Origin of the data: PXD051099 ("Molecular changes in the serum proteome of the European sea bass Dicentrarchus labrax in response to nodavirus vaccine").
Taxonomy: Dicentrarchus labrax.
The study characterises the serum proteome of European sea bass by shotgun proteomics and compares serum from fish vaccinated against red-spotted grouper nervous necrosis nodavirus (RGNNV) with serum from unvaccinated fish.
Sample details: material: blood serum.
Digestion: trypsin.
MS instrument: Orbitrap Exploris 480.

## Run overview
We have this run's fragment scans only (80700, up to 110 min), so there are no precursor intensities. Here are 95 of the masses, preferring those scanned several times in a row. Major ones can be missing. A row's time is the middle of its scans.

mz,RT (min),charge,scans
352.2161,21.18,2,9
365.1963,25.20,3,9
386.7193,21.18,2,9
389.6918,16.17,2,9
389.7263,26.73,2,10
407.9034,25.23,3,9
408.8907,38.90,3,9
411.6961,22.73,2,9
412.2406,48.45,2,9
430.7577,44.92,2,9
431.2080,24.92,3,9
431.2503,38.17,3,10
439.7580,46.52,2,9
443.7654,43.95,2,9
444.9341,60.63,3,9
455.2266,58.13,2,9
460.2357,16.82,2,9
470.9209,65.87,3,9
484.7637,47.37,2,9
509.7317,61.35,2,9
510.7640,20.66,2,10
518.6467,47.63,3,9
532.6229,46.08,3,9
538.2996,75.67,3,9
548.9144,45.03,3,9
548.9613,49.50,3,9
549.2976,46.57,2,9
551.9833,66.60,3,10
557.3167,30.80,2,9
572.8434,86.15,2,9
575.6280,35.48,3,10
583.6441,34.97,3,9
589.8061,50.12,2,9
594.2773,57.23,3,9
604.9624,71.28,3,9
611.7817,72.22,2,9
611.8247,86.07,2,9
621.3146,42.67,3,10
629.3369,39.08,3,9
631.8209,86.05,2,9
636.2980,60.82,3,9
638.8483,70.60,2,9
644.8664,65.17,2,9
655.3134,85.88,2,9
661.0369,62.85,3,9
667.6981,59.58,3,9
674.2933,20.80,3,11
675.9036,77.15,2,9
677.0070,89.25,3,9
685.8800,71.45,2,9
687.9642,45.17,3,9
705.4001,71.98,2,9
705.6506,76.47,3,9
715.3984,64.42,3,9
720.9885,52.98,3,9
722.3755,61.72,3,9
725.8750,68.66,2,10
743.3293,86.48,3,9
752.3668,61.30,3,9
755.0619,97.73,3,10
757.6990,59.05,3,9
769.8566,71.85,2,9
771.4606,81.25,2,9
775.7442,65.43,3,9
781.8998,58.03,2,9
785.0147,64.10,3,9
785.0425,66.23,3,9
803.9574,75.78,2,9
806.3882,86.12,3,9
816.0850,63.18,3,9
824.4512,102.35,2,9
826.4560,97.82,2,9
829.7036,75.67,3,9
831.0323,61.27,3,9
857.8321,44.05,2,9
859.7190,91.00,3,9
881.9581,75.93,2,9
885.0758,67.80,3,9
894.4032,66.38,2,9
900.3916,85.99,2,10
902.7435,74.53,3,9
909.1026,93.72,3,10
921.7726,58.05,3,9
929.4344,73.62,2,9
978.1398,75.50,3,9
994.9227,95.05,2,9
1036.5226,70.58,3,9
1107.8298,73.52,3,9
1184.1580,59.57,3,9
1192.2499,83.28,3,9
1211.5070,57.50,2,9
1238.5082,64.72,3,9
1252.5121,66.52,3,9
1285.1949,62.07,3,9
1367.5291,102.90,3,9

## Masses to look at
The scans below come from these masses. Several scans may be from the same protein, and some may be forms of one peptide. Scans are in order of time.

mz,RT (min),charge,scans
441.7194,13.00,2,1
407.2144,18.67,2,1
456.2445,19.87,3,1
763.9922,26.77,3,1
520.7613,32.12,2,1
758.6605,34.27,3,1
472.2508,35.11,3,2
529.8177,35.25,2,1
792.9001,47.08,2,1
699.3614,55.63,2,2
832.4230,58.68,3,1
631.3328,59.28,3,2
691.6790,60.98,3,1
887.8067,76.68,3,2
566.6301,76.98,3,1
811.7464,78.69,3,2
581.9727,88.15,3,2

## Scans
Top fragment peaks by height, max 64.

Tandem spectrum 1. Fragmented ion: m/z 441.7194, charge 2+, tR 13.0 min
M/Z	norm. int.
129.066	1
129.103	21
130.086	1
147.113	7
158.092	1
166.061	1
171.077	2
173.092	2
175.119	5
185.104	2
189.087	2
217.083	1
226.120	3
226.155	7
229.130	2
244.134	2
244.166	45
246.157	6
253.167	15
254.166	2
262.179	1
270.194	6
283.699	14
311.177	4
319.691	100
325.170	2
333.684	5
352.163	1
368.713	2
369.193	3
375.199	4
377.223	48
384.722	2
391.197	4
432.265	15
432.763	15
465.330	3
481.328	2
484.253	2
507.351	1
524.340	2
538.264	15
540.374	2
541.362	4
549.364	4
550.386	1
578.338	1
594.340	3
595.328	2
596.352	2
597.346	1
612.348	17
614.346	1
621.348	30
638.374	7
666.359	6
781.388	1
What each peak is:
y1 +R 175.12
y2 +A 246.16
y3 +E 375.20
y4 +Y 538.26
y5 +K 666.36
y5++ 333.68
y6 +D 781.39
y6++ 391.20
b2 +TD 217.08
y1-NH3 158.09
y2-NH3 229.13
y5-NH3++ 325.17
a2 189.09
Best hit: TDKYEAR (very likely, 90%)

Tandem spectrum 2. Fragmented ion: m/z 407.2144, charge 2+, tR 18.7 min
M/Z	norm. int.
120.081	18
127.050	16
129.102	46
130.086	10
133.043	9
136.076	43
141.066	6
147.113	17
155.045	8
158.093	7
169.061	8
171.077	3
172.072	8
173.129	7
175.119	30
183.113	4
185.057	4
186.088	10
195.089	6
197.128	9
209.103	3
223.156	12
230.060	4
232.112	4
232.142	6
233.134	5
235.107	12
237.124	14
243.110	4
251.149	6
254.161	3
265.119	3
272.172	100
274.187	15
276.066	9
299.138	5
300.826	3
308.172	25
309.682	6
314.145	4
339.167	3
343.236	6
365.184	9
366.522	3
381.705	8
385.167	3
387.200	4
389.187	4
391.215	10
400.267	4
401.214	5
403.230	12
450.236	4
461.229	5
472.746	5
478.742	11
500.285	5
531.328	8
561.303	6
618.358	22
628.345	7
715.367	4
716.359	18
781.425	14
What each peak is:
y1 +R 175.12
y2 +P 272.17
y3 +D 387.20
y4 +L 500.29
y5 +Q 628.35
b2 +AN 186.09
b3 +Q 314.15
y2-H2O 254.16
b2-NH3 169.06
a2 158.09
Best hit: ANQLDPR (very likely, 95%)
Probably mixed in: GNTYYSKEVR/3 at m/z 406.20, with b2 172.07, y2 274.19, y3 403.23, y4 531.33, y5 618.36, y6 781.43

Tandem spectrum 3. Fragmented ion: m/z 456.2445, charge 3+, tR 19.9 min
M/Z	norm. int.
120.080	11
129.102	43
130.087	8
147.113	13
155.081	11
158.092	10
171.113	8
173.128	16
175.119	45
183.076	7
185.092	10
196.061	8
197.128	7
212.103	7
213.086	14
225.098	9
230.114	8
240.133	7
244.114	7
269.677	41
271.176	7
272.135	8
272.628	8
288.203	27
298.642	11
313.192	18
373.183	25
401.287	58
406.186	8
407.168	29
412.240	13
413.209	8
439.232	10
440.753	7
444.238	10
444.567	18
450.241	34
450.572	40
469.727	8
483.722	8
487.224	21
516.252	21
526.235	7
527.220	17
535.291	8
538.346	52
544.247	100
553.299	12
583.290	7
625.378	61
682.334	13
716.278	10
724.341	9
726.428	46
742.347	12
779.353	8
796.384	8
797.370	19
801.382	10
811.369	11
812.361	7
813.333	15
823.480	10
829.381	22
What each peak is:
y1 +R 175.12
y2 +L 288.20
y3 +L 401.29
y4 +H 538.35
y4++ 269.68
y5 +S 625.38
y5++ 313.19
y6 +T 726.43
y7 +P 823.48
y7++ 412.24
y8++ +G 440.75
b3 +RSE 373.18
b4 +N 487.22
b4++ 244.11
b5 +G 544.25
b5++ 272.63
b7 +PT 742.35
b8 +S 829.38
b9++ +H 483.72
y1-NH3 158.09
y2-NH3 271.18
b5-H2O 526.24
b5-NH3 527.22
b7-H2O 724.34
b8-H2O 811.37
b8-H2O++ 406.19
a5 516.25
a8 801.38
precursor-H2O+++ 450.24
precursor-NH3+++ 450.57
internal-GP 155.08
internal-SH 225.10
internal-TSHL 439.23
Best hit: RSENGPTSHLLR (near certain, 99%)

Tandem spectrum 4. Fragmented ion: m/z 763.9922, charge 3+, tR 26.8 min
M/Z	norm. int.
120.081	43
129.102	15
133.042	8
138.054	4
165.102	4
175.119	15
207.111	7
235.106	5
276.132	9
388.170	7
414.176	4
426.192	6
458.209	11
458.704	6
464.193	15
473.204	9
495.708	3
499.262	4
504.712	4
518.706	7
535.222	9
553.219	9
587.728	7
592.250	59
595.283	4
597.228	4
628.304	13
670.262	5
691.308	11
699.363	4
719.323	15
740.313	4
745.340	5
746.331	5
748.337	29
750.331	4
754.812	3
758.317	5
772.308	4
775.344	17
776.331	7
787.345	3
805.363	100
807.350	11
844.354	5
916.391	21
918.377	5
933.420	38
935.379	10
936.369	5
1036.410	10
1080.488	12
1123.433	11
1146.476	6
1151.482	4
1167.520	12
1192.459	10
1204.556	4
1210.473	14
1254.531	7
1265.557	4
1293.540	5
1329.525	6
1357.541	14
What each peak is:
y1 +R 175.12
y3 +C[Carbamidomethyl]E 464.19
y4 +A 535.22
y5 +G 592.25
y6 +V 691.31
y7 +G 748.34
y8 +G 805.36
y9 +Q 933.42
y10 +F 1080.49
y11 +S 1167.52
y12 +S 1254.53
y14++ +C[Carbamidomethyl]T 758.32
b4 499.26
b5 +E 628.30
b6 +M[Oxidation] 775.34
b6++ 388.17
b7 +C[Carbamidomethyl] 935.38
b8 +T 1036.41
b8++ 518.71
b9 +S 1123.43
b10 +S 1210.47
b11 +F 1357.54
y8-H2O 787.35
y9-NH3 916.39
y9-H2O++ 458.21
y9-NH3++ 458.70
b2-NH3++ 120.08
b9-H2O++ 553.22
b10-CH4SO 1146.48
b10-H2O 1192.46
b10-NH3++ 597.23
b11-H2O++ 670.26
internal-SF-CO 207.11
internal-SF 235.11
internal-FQ 276.13
immonium C(cam) 133.04
Best hit: VRENEM[Oxidation]C[Carbamidomethyl]TSSFQGGVGAC[Carbamidomethyl]ER (near certain, 99%)

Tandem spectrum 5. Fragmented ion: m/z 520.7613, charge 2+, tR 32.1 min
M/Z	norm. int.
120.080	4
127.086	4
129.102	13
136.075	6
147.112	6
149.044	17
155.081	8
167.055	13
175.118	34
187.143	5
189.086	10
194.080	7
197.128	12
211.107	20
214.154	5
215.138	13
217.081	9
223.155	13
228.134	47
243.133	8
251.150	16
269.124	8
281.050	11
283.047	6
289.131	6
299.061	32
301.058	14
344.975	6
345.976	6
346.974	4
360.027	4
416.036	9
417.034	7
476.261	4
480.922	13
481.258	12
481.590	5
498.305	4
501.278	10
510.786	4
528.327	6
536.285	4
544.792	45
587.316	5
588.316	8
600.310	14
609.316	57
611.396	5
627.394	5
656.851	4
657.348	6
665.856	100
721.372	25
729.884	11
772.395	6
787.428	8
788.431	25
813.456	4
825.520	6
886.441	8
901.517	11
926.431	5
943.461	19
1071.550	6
What each peak is:
y1 +R 175.12
y6 772.40
y7 +N 886.44
y8 +G 943.46
b2 +PG 155.08
b3 +N 269.12
y8-NH3 926.43
a2 127.09
immonium Y 136.08
Best hit: PGNYGIYTR (toss-up, 60%); or other (toss-up, 40%)

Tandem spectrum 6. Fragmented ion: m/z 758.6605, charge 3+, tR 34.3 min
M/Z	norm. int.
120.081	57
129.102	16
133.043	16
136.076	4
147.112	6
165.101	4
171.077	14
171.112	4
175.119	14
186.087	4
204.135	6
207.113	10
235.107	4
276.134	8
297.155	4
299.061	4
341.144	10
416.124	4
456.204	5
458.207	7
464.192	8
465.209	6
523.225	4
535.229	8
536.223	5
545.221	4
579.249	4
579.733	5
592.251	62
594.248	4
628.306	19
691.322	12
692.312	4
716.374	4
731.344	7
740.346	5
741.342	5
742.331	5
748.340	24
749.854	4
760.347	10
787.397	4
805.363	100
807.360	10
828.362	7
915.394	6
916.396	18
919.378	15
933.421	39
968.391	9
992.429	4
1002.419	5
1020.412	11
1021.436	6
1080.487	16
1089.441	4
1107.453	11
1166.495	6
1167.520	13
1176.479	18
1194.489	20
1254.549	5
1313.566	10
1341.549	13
Compared with scan 4, this peptide measures about 16.00 Da lighter. Recurring here: that scan's y5, y6, y7, y8, y9, y10, y11 and y12. Moved by the same mass: scan 4's b7 to 919.38, b9 to 1107.45, b10 to 1194.49, b11 to 1341.55.
What each peak is:
y1 +R 175.12
y3 +C[Carbamidomethyl]E 464.19
y4 +A 535.23
y5 +G 592.25
y6 +V 691.32
y7 +G 748.34
y8 +G 805.36
y9 +Q 933.42
y10 +F 1080.49
y11 +S 1167.52
y12 +S 1254.55
b5 628.31
b7 +MC[Carbamidomethyl] 919.38
b9 +TS 1107.45
b10 +S 1194.49
b11 +F 1341.55
y9-NH3 916.40
y9-H2O++ 458.21
b2-NH3++ 120.08
b8-H2O 1002.42
b9-H2O 1089.44
b9-H2O++ 545.22
b10-H2O 1176.48
a10 1166.50
a11 1313.57
internal-QG 186.09
internal-SF-CO 207.11
internal-SF 235.11
internal-FQ 276.13
immonium C(cam) 133.04
Best hit: VRENEMC[Carbamidomethyl]TSSFQGGVGAC[Carbamidomethyl]ER (near certain, 99%)

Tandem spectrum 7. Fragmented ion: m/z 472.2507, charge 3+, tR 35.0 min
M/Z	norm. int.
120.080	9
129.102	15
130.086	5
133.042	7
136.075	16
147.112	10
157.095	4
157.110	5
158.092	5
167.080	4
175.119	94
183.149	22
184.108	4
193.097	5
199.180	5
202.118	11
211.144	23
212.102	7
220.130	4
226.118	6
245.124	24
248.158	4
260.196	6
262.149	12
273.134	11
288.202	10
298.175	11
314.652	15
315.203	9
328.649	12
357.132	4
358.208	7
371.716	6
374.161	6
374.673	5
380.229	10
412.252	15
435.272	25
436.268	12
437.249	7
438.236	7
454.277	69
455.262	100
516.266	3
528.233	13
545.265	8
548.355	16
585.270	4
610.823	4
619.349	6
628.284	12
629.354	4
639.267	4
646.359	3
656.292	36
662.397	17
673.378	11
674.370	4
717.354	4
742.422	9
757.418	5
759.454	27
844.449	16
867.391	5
What each peak is:
y1 +R 175.12
y2 +I 288.20
y3 +F 435.27
y4 +I 548.36
y5 +N 662.40
y6 +P 759.45
y6++ 380.23
b3 +C[Carbamidomethyl]GR 374.16
b5 +PG 528.23
b6 +Q 656.29
b6++ 328.65
b8 +PN 867.39
y1-H2O 157.11
y1-NH3 158.09
y6-NH3 742.42
y6-NH3++ 371.72
y11-NH3++ 619.35
b3-NH3 357.13
b6-NH3 639.27
a1 133.04
immonium F 120.08
Best hit: C[Carbamidomethyl]GRPGQPNIFIR (near certain, 99%)

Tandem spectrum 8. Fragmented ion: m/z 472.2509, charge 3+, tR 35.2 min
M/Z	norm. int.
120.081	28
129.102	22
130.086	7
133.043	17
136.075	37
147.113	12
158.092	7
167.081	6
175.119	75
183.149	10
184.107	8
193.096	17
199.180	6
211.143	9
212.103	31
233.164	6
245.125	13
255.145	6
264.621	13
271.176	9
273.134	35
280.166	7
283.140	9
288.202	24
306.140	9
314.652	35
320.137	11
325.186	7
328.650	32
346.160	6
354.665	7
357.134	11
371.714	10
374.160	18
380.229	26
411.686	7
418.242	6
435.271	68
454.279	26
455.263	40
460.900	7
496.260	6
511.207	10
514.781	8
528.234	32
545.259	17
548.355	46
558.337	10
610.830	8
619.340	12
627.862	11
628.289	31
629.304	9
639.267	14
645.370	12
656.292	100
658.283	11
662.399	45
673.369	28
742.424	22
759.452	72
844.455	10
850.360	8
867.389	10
The same precursor as scan 7 and at about the same time. The peaks in common include scan 7's b8, y1, y2, y3, y4, y5, y6 and y6++.
What each peak is:
y1 +R 175.12
y2 +I 288.20
y3 +F 435.27
y4 +I 548.36
y5 +N 662.40
y6 +P 759.45
y6++ 380.23
y11++ 627.86
b3 +C[Carbamidomethyl]GR 374.16
b5 +PG 528.23
b5++ 264.62
b6 +Q 656.29
b6++ 328.65
b8 +PN 867.39
y1-NH3 158.09
y2-NH3 271.18
y3-NH3 418.24
y5-NH3 645.37
y6-NH3 742.42
y6-NH3++ 371.71
y11-NH3++ 619.34
b3-NH3 357.13
b5-NH3 511.21
b6-NH3 639.27
b6-NH3++ 320.14
b8-NH3 850.36
a1 133.04
internal-PN-CO 184.11
internal-PN 212.10
internal-PGQ 283.14
internal-PNI 325.19
immonium F 120.08
Best hit: C[Carbamidomethyl]GRPGQPNIFIR (near certain, 99%)

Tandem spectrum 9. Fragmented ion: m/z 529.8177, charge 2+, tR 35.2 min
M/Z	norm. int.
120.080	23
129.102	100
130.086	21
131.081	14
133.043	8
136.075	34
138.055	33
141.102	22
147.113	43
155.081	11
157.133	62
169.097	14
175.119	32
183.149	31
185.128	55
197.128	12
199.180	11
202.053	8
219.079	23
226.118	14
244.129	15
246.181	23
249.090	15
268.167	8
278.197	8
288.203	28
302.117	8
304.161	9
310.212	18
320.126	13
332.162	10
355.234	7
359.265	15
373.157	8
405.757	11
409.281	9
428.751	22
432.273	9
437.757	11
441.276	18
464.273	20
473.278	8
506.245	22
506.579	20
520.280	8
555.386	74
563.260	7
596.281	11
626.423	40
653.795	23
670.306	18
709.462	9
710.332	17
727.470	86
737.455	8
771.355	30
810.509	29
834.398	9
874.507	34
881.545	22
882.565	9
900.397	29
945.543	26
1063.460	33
What each peak is:
y1 +K 147.11
y2 +V 246.18
y3 +I 359.27
y5 +PV 555.39
y5++ 278.20
y6 +A 626.42
y7 +T 727.47
y8 +M[Oxidation] 874.51
y8++ 437.76
y9 +A 945.54
y9++ 473.28
b2 +IA 185.13
b3 +M[Oxidation] 332.16
y1-H2O 129.10
y1-NH3 130.09
y7-H2O 709.46
y7-H2O++ 355.23
y8-CH4SO 810.51
y8-CH4SO++ 405.76
y8-H2O++ 428.75
y9-CH4SO 881.55
y9-CH4SO++ 441.28
y9-H2O++ 464.27
b3-CH4SO 268.17
a2 157.13
internal-AP-CO 141.10
internal-AP 169.10
internal-PV 197.13
internal-AM[Oxidation] 219.08
internal-M[Oxidation]T 249.09
internal-AM[Oxidation]T-H2O 302.12
internal-PVI 310.21
internal-AM[Oxidation]T 320.13
internal-PVIV 409.28
Best hit: IAM[Oxidation]TAPVIVK (near certain, 99%)

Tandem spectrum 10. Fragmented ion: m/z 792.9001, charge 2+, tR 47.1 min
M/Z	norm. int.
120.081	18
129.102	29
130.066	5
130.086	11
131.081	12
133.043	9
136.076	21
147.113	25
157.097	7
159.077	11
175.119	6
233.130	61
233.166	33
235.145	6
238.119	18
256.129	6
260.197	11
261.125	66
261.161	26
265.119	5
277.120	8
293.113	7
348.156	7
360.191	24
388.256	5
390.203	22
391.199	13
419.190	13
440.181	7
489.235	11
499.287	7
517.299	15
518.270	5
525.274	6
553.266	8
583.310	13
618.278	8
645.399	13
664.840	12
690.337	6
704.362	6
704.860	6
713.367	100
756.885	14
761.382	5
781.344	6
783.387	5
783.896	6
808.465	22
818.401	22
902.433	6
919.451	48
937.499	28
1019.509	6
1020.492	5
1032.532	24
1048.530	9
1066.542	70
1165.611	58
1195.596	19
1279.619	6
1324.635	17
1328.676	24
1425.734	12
What each peak is:
y1 +K 147.11
y6 690.34
y7 +A 761.38
y8 +G 818.40
y9 +T 919.45
y10 +I 1032.53
y11 +Y 1195.60
y12 +E 1324.64
b2 +LF 261.16
b3 +E 390.20
b4 +Y 553.27
y1-H2O 129.10
y1-NH3 130.09
a2 233.17
a4 525.27
precursor-H2O++ 783.90
internal-FEY 440.18
immonium F 120.08
immonium Y 136.08
Best hit: LFEYITGANEDGKK (near certain, 99%)

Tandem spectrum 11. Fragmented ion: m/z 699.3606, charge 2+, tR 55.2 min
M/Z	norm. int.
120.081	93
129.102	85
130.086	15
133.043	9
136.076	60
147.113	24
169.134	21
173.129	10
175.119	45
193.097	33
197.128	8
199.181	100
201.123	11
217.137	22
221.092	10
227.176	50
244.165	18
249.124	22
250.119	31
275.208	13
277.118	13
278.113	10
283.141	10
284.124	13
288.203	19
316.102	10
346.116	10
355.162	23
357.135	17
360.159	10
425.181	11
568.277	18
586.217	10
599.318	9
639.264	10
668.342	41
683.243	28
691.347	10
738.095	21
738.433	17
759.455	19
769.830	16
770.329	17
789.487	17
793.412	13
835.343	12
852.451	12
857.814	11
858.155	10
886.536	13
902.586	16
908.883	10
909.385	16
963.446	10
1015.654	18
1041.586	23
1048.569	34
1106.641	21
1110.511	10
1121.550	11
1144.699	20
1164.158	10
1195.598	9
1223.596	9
What each peak is:
y1 +R 175.12
y2 +I 288.20
y6 759.46
y9 +PGQ 1041.59
b3 +C[Pyro-carbamidomethyl]GR 357.14
b6 +PGQ 639.26
b9 +PNI 963.45
b10 +F 1110.51
b11 +I 1223.60
a11 1195.60
immonium F 120.08
Best hit: C[Pyro-carbamidomethyl]GRPGQPNIFIR (toss-up, 40%); or other (toss-up, 60%)

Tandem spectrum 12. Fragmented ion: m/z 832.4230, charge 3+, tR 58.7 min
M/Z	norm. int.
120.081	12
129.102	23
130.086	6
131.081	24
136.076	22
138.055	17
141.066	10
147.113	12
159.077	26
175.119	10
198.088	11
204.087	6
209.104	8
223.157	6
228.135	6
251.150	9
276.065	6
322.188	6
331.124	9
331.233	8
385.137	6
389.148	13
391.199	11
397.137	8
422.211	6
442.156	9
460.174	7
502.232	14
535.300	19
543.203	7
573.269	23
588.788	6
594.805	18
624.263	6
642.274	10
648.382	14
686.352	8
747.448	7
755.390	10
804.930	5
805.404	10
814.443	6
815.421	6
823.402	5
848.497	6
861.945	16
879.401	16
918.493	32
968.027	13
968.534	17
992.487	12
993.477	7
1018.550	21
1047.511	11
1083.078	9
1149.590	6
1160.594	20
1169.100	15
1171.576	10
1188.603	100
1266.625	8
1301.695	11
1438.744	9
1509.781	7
What each peak is:
y1 +K 147.11
y2++ +N 131.08
y7 879.40
y8 +L 992.49
y10 +PV 1188.60
y10++ 594.81
y11 +I 1301.70
y12 +H 1438.74
y13 +A 1509.78
y13++ 755.39
y14++ +V 804.93
y15++ +N 861.95
y16++ +L 918.49
y17++ +V 968.03
y18++ +T 1018.55
y19++ +E 1083.08
y21++ +GD 1169.10
b2 +GT 159.08
b4 +GD 331.12
y1-H2O 129.10
y1-NH3 130.09
y10-NH3 1171.58
y21-NH3++ 1160.59
b2-H2O 141.07
b3-H2O 198.09
b5-H2O 442.16
b6-H2O 543.20
b7-H2O 642.27
b12-H2O++ 588.79
internal-AH 209.10
internal-HI-CO 223.16
internal-LN 228.14
internal-HI 251.15
internal-AHI 322.19
y17++ isotope 968.53
Best hit: GTGDETVLNVAHIPVLSNKEC[Carbamidomethyl]NK (near certain, 99%)

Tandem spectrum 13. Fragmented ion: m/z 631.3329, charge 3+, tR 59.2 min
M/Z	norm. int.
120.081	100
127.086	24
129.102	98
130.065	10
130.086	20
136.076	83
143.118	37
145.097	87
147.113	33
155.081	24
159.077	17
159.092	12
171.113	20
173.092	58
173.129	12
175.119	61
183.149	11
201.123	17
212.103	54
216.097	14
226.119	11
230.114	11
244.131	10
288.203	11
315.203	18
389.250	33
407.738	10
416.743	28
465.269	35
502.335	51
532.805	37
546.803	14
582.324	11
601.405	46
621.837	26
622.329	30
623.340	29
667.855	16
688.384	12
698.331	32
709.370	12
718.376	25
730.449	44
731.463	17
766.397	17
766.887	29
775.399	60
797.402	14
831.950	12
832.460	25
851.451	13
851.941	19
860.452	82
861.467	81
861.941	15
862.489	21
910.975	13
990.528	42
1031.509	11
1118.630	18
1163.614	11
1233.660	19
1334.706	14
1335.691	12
What each peak is:
y1 +R 175.12
y2 +L 288.20
y3 +T 389.25
y4 +L 502.34
y5 +V 601.41
y6 +E 730.45
y8 +EM 990.53
y9 +K 1118.63
y10 +D 1233.66
y11 +T 1334.71
y11++ 667.86
y12++ +T 718.38
y13++ +N 775.40
y14++ +L 831.95
y15++ +G 860.45
b2 +TA 173.09
b3 +G 230.11
b10 1031.51
y12-H2O++ 709.37
y13-H2O++ 766.40
y13-NH3++ 766.89
y15-H2O++ 851.45
y15-NH3++ 851.94
b2-H2O 155.08
b3-H2O 212.10
a2 145.10
internal-GL-CO 143.12
internal-GL 171.11
internal-NT 216.10
internal-DK 244.13
Best hit: TAGLNTTDKEMEVLTLR (near certain, 99%)

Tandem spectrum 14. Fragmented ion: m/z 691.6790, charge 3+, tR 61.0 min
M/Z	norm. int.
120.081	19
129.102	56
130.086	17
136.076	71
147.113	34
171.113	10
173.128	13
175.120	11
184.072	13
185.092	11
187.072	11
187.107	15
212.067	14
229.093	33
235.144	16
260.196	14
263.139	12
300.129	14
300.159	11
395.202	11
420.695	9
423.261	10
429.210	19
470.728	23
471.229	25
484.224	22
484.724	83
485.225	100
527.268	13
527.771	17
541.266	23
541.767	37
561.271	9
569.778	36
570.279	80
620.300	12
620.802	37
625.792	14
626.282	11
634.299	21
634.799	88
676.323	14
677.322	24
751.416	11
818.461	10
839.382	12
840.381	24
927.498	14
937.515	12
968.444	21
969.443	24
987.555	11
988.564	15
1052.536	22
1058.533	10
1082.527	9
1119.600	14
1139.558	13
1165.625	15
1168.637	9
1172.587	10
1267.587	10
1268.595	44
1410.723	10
What each peak is:
y1 +K 147.11
y6 751.42
y8 +SV 937.52
y9 +D 1052.54
y10 +L 1165.63
y13 +SSA 1410.72
b2 +NN 229.09
b3 +A 300.13
y1-H2O 129.10
y1-NH3 130.09
b2-NH3 212.07
immonium Y 136.08
Best hit: NNAYSLSSALDSVQANYKK (very likely, 90%)

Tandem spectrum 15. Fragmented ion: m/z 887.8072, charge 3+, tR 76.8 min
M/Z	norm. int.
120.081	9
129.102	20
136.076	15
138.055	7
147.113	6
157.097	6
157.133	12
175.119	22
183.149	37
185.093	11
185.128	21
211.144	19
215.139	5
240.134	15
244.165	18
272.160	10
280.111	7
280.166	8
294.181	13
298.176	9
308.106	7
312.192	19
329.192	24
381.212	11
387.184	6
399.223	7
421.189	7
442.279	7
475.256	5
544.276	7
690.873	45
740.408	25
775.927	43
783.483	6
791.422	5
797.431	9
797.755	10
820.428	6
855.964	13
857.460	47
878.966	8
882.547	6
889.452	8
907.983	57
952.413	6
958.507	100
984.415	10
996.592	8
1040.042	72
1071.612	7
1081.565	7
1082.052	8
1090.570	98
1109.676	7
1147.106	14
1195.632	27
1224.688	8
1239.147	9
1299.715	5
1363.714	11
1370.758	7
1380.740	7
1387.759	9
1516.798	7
What each peak is:
y1 +R 175.12
y12 1380.74
y12++ 690.87
y13++ +V 740.41
y14++ +A 775.93
y15++ +Y 857.46
y16++ +T 907.98
y17++ +T 958.51
y18++ +Y 1040.04
y19++ +T 1090.57
y20++ +I 1147.11
y21++ +P 1195.63
y22++ +S 1239.15
b2 +LA 185.13
b3 +S 272.16
y12-NH3 1363.71
y19-H2O++ 1081.57
y19-NH3++ 1082.05
a2 157.13
a3 244.17
internal-SP-CO 157.10
internal-PI-CO 183.15
internal-SP 185.09
internal-PI 211.14
internal-IT 215.14
internal-SPI-H2O 280.17
internal-PIT-H2O 294.18
internal-SPI 298.18
internal-PIT 312.19
internal-SPIT 399.22
internal-PITY 475.26
immonium Y 136.08
Best hit: LASPITYTTYAVPAC[Carbamidomethyl]LPTRPLAER (near certain, 99%)
Probably mixed in: EKEYDLNVDILLPGR/2 at m/z 887.47, with y3 329.19, b3 387.18, y4 442.28, y8 882.55, y11 1224.69, y12 1387.76, y13 1516.80

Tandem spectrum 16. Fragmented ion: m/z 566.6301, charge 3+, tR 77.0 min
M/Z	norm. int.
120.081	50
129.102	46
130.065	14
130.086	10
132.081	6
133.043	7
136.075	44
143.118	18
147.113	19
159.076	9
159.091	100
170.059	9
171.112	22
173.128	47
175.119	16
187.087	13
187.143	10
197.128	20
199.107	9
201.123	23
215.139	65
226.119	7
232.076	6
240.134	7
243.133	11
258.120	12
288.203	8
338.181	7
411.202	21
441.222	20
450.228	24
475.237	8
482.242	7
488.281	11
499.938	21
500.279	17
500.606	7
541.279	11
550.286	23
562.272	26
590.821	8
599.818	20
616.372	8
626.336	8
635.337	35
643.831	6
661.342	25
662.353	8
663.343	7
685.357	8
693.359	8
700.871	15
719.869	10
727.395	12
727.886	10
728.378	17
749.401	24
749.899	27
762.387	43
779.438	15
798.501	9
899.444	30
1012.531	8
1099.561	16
What each peak is:
y1 +R 175.12
y4 +GWG 475.24
y5 +S 562.27
y6 +V 661.34
y7 +T 762.39
y8 +H 899.44
y8++ 450.23
y9 +L 1012.53
y10 +S 1099.56
y10++ 550.29
y11++ +V 599.82
y12++ +A 635.34
y13++ +W 728.38
b2 +EL 243.13
y8-H2O++ 441.22
y10-H2O++ 541.28
y12-H2O++ 626.34
y13-NH3++ 719.87
b3-H2O 411.20
b4-H2O 482.24
a2 215.14
internal-AV-CO 143.12
internal-AV 171.11
internal-SL-CO 173.13
internal-SL 201.12
internal-SLH 338.18
immonium W 159.09
Best hit: ELWAVSLHTVSGWGR (near certain, 99%)

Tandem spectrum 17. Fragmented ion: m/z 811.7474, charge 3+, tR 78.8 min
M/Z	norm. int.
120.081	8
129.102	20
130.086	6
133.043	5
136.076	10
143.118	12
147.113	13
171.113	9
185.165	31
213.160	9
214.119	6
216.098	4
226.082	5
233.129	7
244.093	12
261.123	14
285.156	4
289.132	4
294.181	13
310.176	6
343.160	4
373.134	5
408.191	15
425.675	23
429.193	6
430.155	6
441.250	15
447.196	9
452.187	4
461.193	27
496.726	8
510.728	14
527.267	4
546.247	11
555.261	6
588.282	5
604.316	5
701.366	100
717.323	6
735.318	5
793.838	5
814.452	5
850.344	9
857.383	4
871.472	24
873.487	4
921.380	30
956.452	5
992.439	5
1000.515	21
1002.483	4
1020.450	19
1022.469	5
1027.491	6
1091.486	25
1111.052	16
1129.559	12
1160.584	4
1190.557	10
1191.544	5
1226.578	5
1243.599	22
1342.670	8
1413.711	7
What each peak is:
y1 +K 147.11
y2 +Y 310.18
y19++ 1111.05
y20++ +V 1160.58
b2 +IV 213.16
b7 717.32
b17++ 956.45
y1-H2O 129.10
y1-NH3 130.09
a2 185.17
immonium C(cam) 133.04
immonium Y 136.08
Best hit: IVGGTEC[Carbamidomethyl]PKGEC[Carbamidomethyl]PWQVLLVYK (very likely, 90%)
Probably mixed in: C[Carbamidomethyl]KGLEM[Oxidation]DAVAVNEEGIPYFFK/3 at m/z 811.72, with b2 289.13, y2 294.18, y3 441.25, b5 588.28, y4 604.32, y5 701.37, b6 735.32, y6 814.45, b7 850.34, y7 871.47, b8 921.38, y8 1000.52, b9 1020.45, b10 1091.49, y9 1129.56, b11 1190.56, y10 1243.60, y11 1342.67, y12 1413.71

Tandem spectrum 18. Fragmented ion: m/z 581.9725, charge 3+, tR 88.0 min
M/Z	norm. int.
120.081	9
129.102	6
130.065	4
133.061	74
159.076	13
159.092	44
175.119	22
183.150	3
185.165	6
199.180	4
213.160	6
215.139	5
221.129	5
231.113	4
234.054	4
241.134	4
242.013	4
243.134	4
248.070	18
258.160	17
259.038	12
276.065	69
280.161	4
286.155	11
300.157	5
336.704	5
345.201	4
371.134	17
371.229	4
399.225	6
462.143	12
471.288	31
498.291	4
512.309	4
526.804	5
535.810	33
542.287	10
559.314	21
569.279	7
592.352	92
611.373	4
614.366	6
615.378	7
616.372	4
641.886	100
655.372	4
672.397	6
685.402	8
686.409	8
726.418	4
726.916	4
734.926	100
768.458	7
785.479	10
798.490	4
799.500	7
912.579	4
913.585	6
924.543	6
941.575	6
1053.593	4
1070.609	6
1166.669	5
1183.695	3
What each peak is:
y1 +R 175.12
y4 +PMR 559.31
y4++ 280.16
y5 +I 672.40
y5++ 336.70
y6 +I 785.48
y8 +GV 941.58
y8++ 471.29
y9 +E 1070.61
y9++ 535.81
y10 +L 1183.70
y10++ 592.35
y11++ +V 641.89
y12++ +W 734.93
b2 +DC[Carbamidomethyl] 276.07
b3 +W 462.14
y4-NH3 542.29
y5-NH3 655.37
y6-NH3 768.46
y8-NH3 924.54
y9-NH3 1053.59
y9-H2O++ 526.80
y10-NH3 1166.67
y12-NH3++ 726.42
a2 248.07
internal-VL-CO 185.17
internal-VL 213.16
internal-LE-CO 215.14
internal-LE 243.13
internal-WV-CO 258.16
internal-WV 286.16
internal-LEG 300.16
internal-VLEG 399.23
immonium W 159.09
y12-NH3++ isotope 726.92
Best hit: DC[Carbamidomethyl]WVLEGVIIPMRR (near certain, 99%)

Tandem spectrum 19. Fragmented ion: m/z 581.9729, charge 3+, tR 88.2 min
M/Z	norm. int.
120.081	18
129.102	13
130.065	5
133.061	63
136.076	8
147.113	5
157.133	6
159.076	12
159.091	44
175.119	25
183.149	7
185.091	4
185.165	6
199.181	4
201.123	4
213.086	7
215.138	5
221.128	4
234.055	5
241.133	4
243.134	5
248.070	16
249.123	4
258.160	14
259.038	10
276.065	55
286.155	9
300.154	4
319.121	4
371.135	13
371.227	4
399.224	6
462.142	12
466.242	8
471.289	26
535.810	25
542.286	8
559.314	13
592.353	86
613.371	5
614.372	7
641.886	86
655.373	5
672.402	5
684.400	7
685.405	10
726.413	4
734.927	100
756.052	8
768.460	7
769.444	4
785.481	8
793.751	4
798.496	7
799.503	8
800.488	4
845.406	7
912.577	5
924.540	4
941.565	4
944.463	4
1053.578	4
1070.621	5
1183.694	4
The same precursor as scan 18 and at about the same time. Shared peaks include scan 18's y8, y8++, y9, y9++, y10, y10++, y11++ and y12++.
What each peak is:
y1 +R 175.12
y4 +PMR 559.31
y5 +I 672.40
y6 +I 785.48
y8 +GV 941.57
y8++ 471.29
y9 +E 1070.62
y9++ 535.81
y10 +L 1183.69
y10++ 592.35
y11++ +V 641.89
y12++ +W 734.93
b2 +DC[Carbamidomethyl] 276.07
b3 +W 462.14
y4-NH3 542.29
y5-NH3 655.37
y6-NH3 768.46
y8-NH3 924.54
y9-NH3 1053.58
y12-NH3++ 726.41
a2 248.07
internal-LE-CO 215.14
internal-LE 243.13
internal-WV-CO 258.16
internal-WV 286.16
internal-LEG 300.15
internal-VLEG 399.22
immonium W 159.09
Best hit: DC[Carbamidomethyl]WVLEGVIIPMRR (near certain, 99%)

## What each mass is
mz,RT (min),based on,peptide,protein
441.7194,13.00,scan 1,TDKYEAR,soul5
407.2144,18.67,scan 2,ANQLDPR,Coagulation factor VII (A0A8C4HAM2)
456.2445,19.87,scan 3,RSENGPTSHLLR,Coagulation factor VII (A0A8C4HAM2)
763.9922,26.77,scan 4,VRENEM[Oxidation]C[Carbamidomethyl]TSSFQGGVGAC[Carbamidomethyl]ER,mst1
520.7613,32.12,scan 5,PGNYGIYTR (uncertain),"Coagulation factor VII (A0A8C4HAM2), if the peptide is right"
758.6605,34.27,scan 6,VRENEMC[Carbamidomethyl]TSSFQGGVGAC[Carbamidomethyl]ER,mst1
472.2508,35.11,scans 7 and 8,C[Carbamidomethyl]GRPGQPNIFIR,mst1
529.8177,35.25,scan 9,IAM[Oxidation]TAPVIVK,soul5
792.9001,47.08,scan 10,LFEYITGANEDGKK,soul5
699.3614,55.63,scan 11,C[Pyro-carbamidomethyl]GRPGQPNIFIR (only a guess),"mst1, if the peptide is right"
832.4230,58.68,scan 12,GTGDETVLNVAHIPVLSNKEC[Carbamidomethyl]NK,mst1
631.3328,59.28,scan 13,TAGLNTTDKEMEVLTLR,Fibroblast growth factor receptor (A0A8C4IPN2)
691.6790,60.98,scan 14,NNAYSLSSALDSVQANYKK,soul5
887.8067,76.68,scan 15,LASPITYTTYAVPAC[Carbamidomethyl]LPTRPLAER,Coagulation factor VII (A0A8C4HAM2)
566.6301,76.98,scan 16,ELWAVSLHTVSGWGR,Coagulation factor VII (A0A8C4HAM2)
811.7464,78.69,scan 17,IVGGTEC[Carbamidomethyl]PKGEC[Carbamidomethyl]PWQVLLVYK,Coagulation factor VII (A0A8C4HAM2)
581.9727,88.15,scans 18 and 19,DC[Carbamidomethyl]WVLEGVIIPMRR,mst1

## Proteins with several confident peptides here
- Scans 1, 9, 10 and 14: 4 peptides of Heme-binding protein 1 (soul5, A0A8C4H5Q2). These scans cover residues 53-59, 87-110 and 170-188 of its 231 residues.
- Scans 2, 3, 15, 16 and 17: 5 peptides of Coagulation factor VII (A0A8C4HAM2). These scans cover residues 220-226, 229-249 and 323-373 of its 499 residues. Scan 5 may belong here too.
- Scans 4, 6, 7, 8, 12, 18 and 19: 4 peptides of Macrophage stimulating 1 (mst1, A0A8P4K5J9). These scans cover residues 667-689, 695-714 and 726-751 of its 766 residues. Scan 11 may belong here too.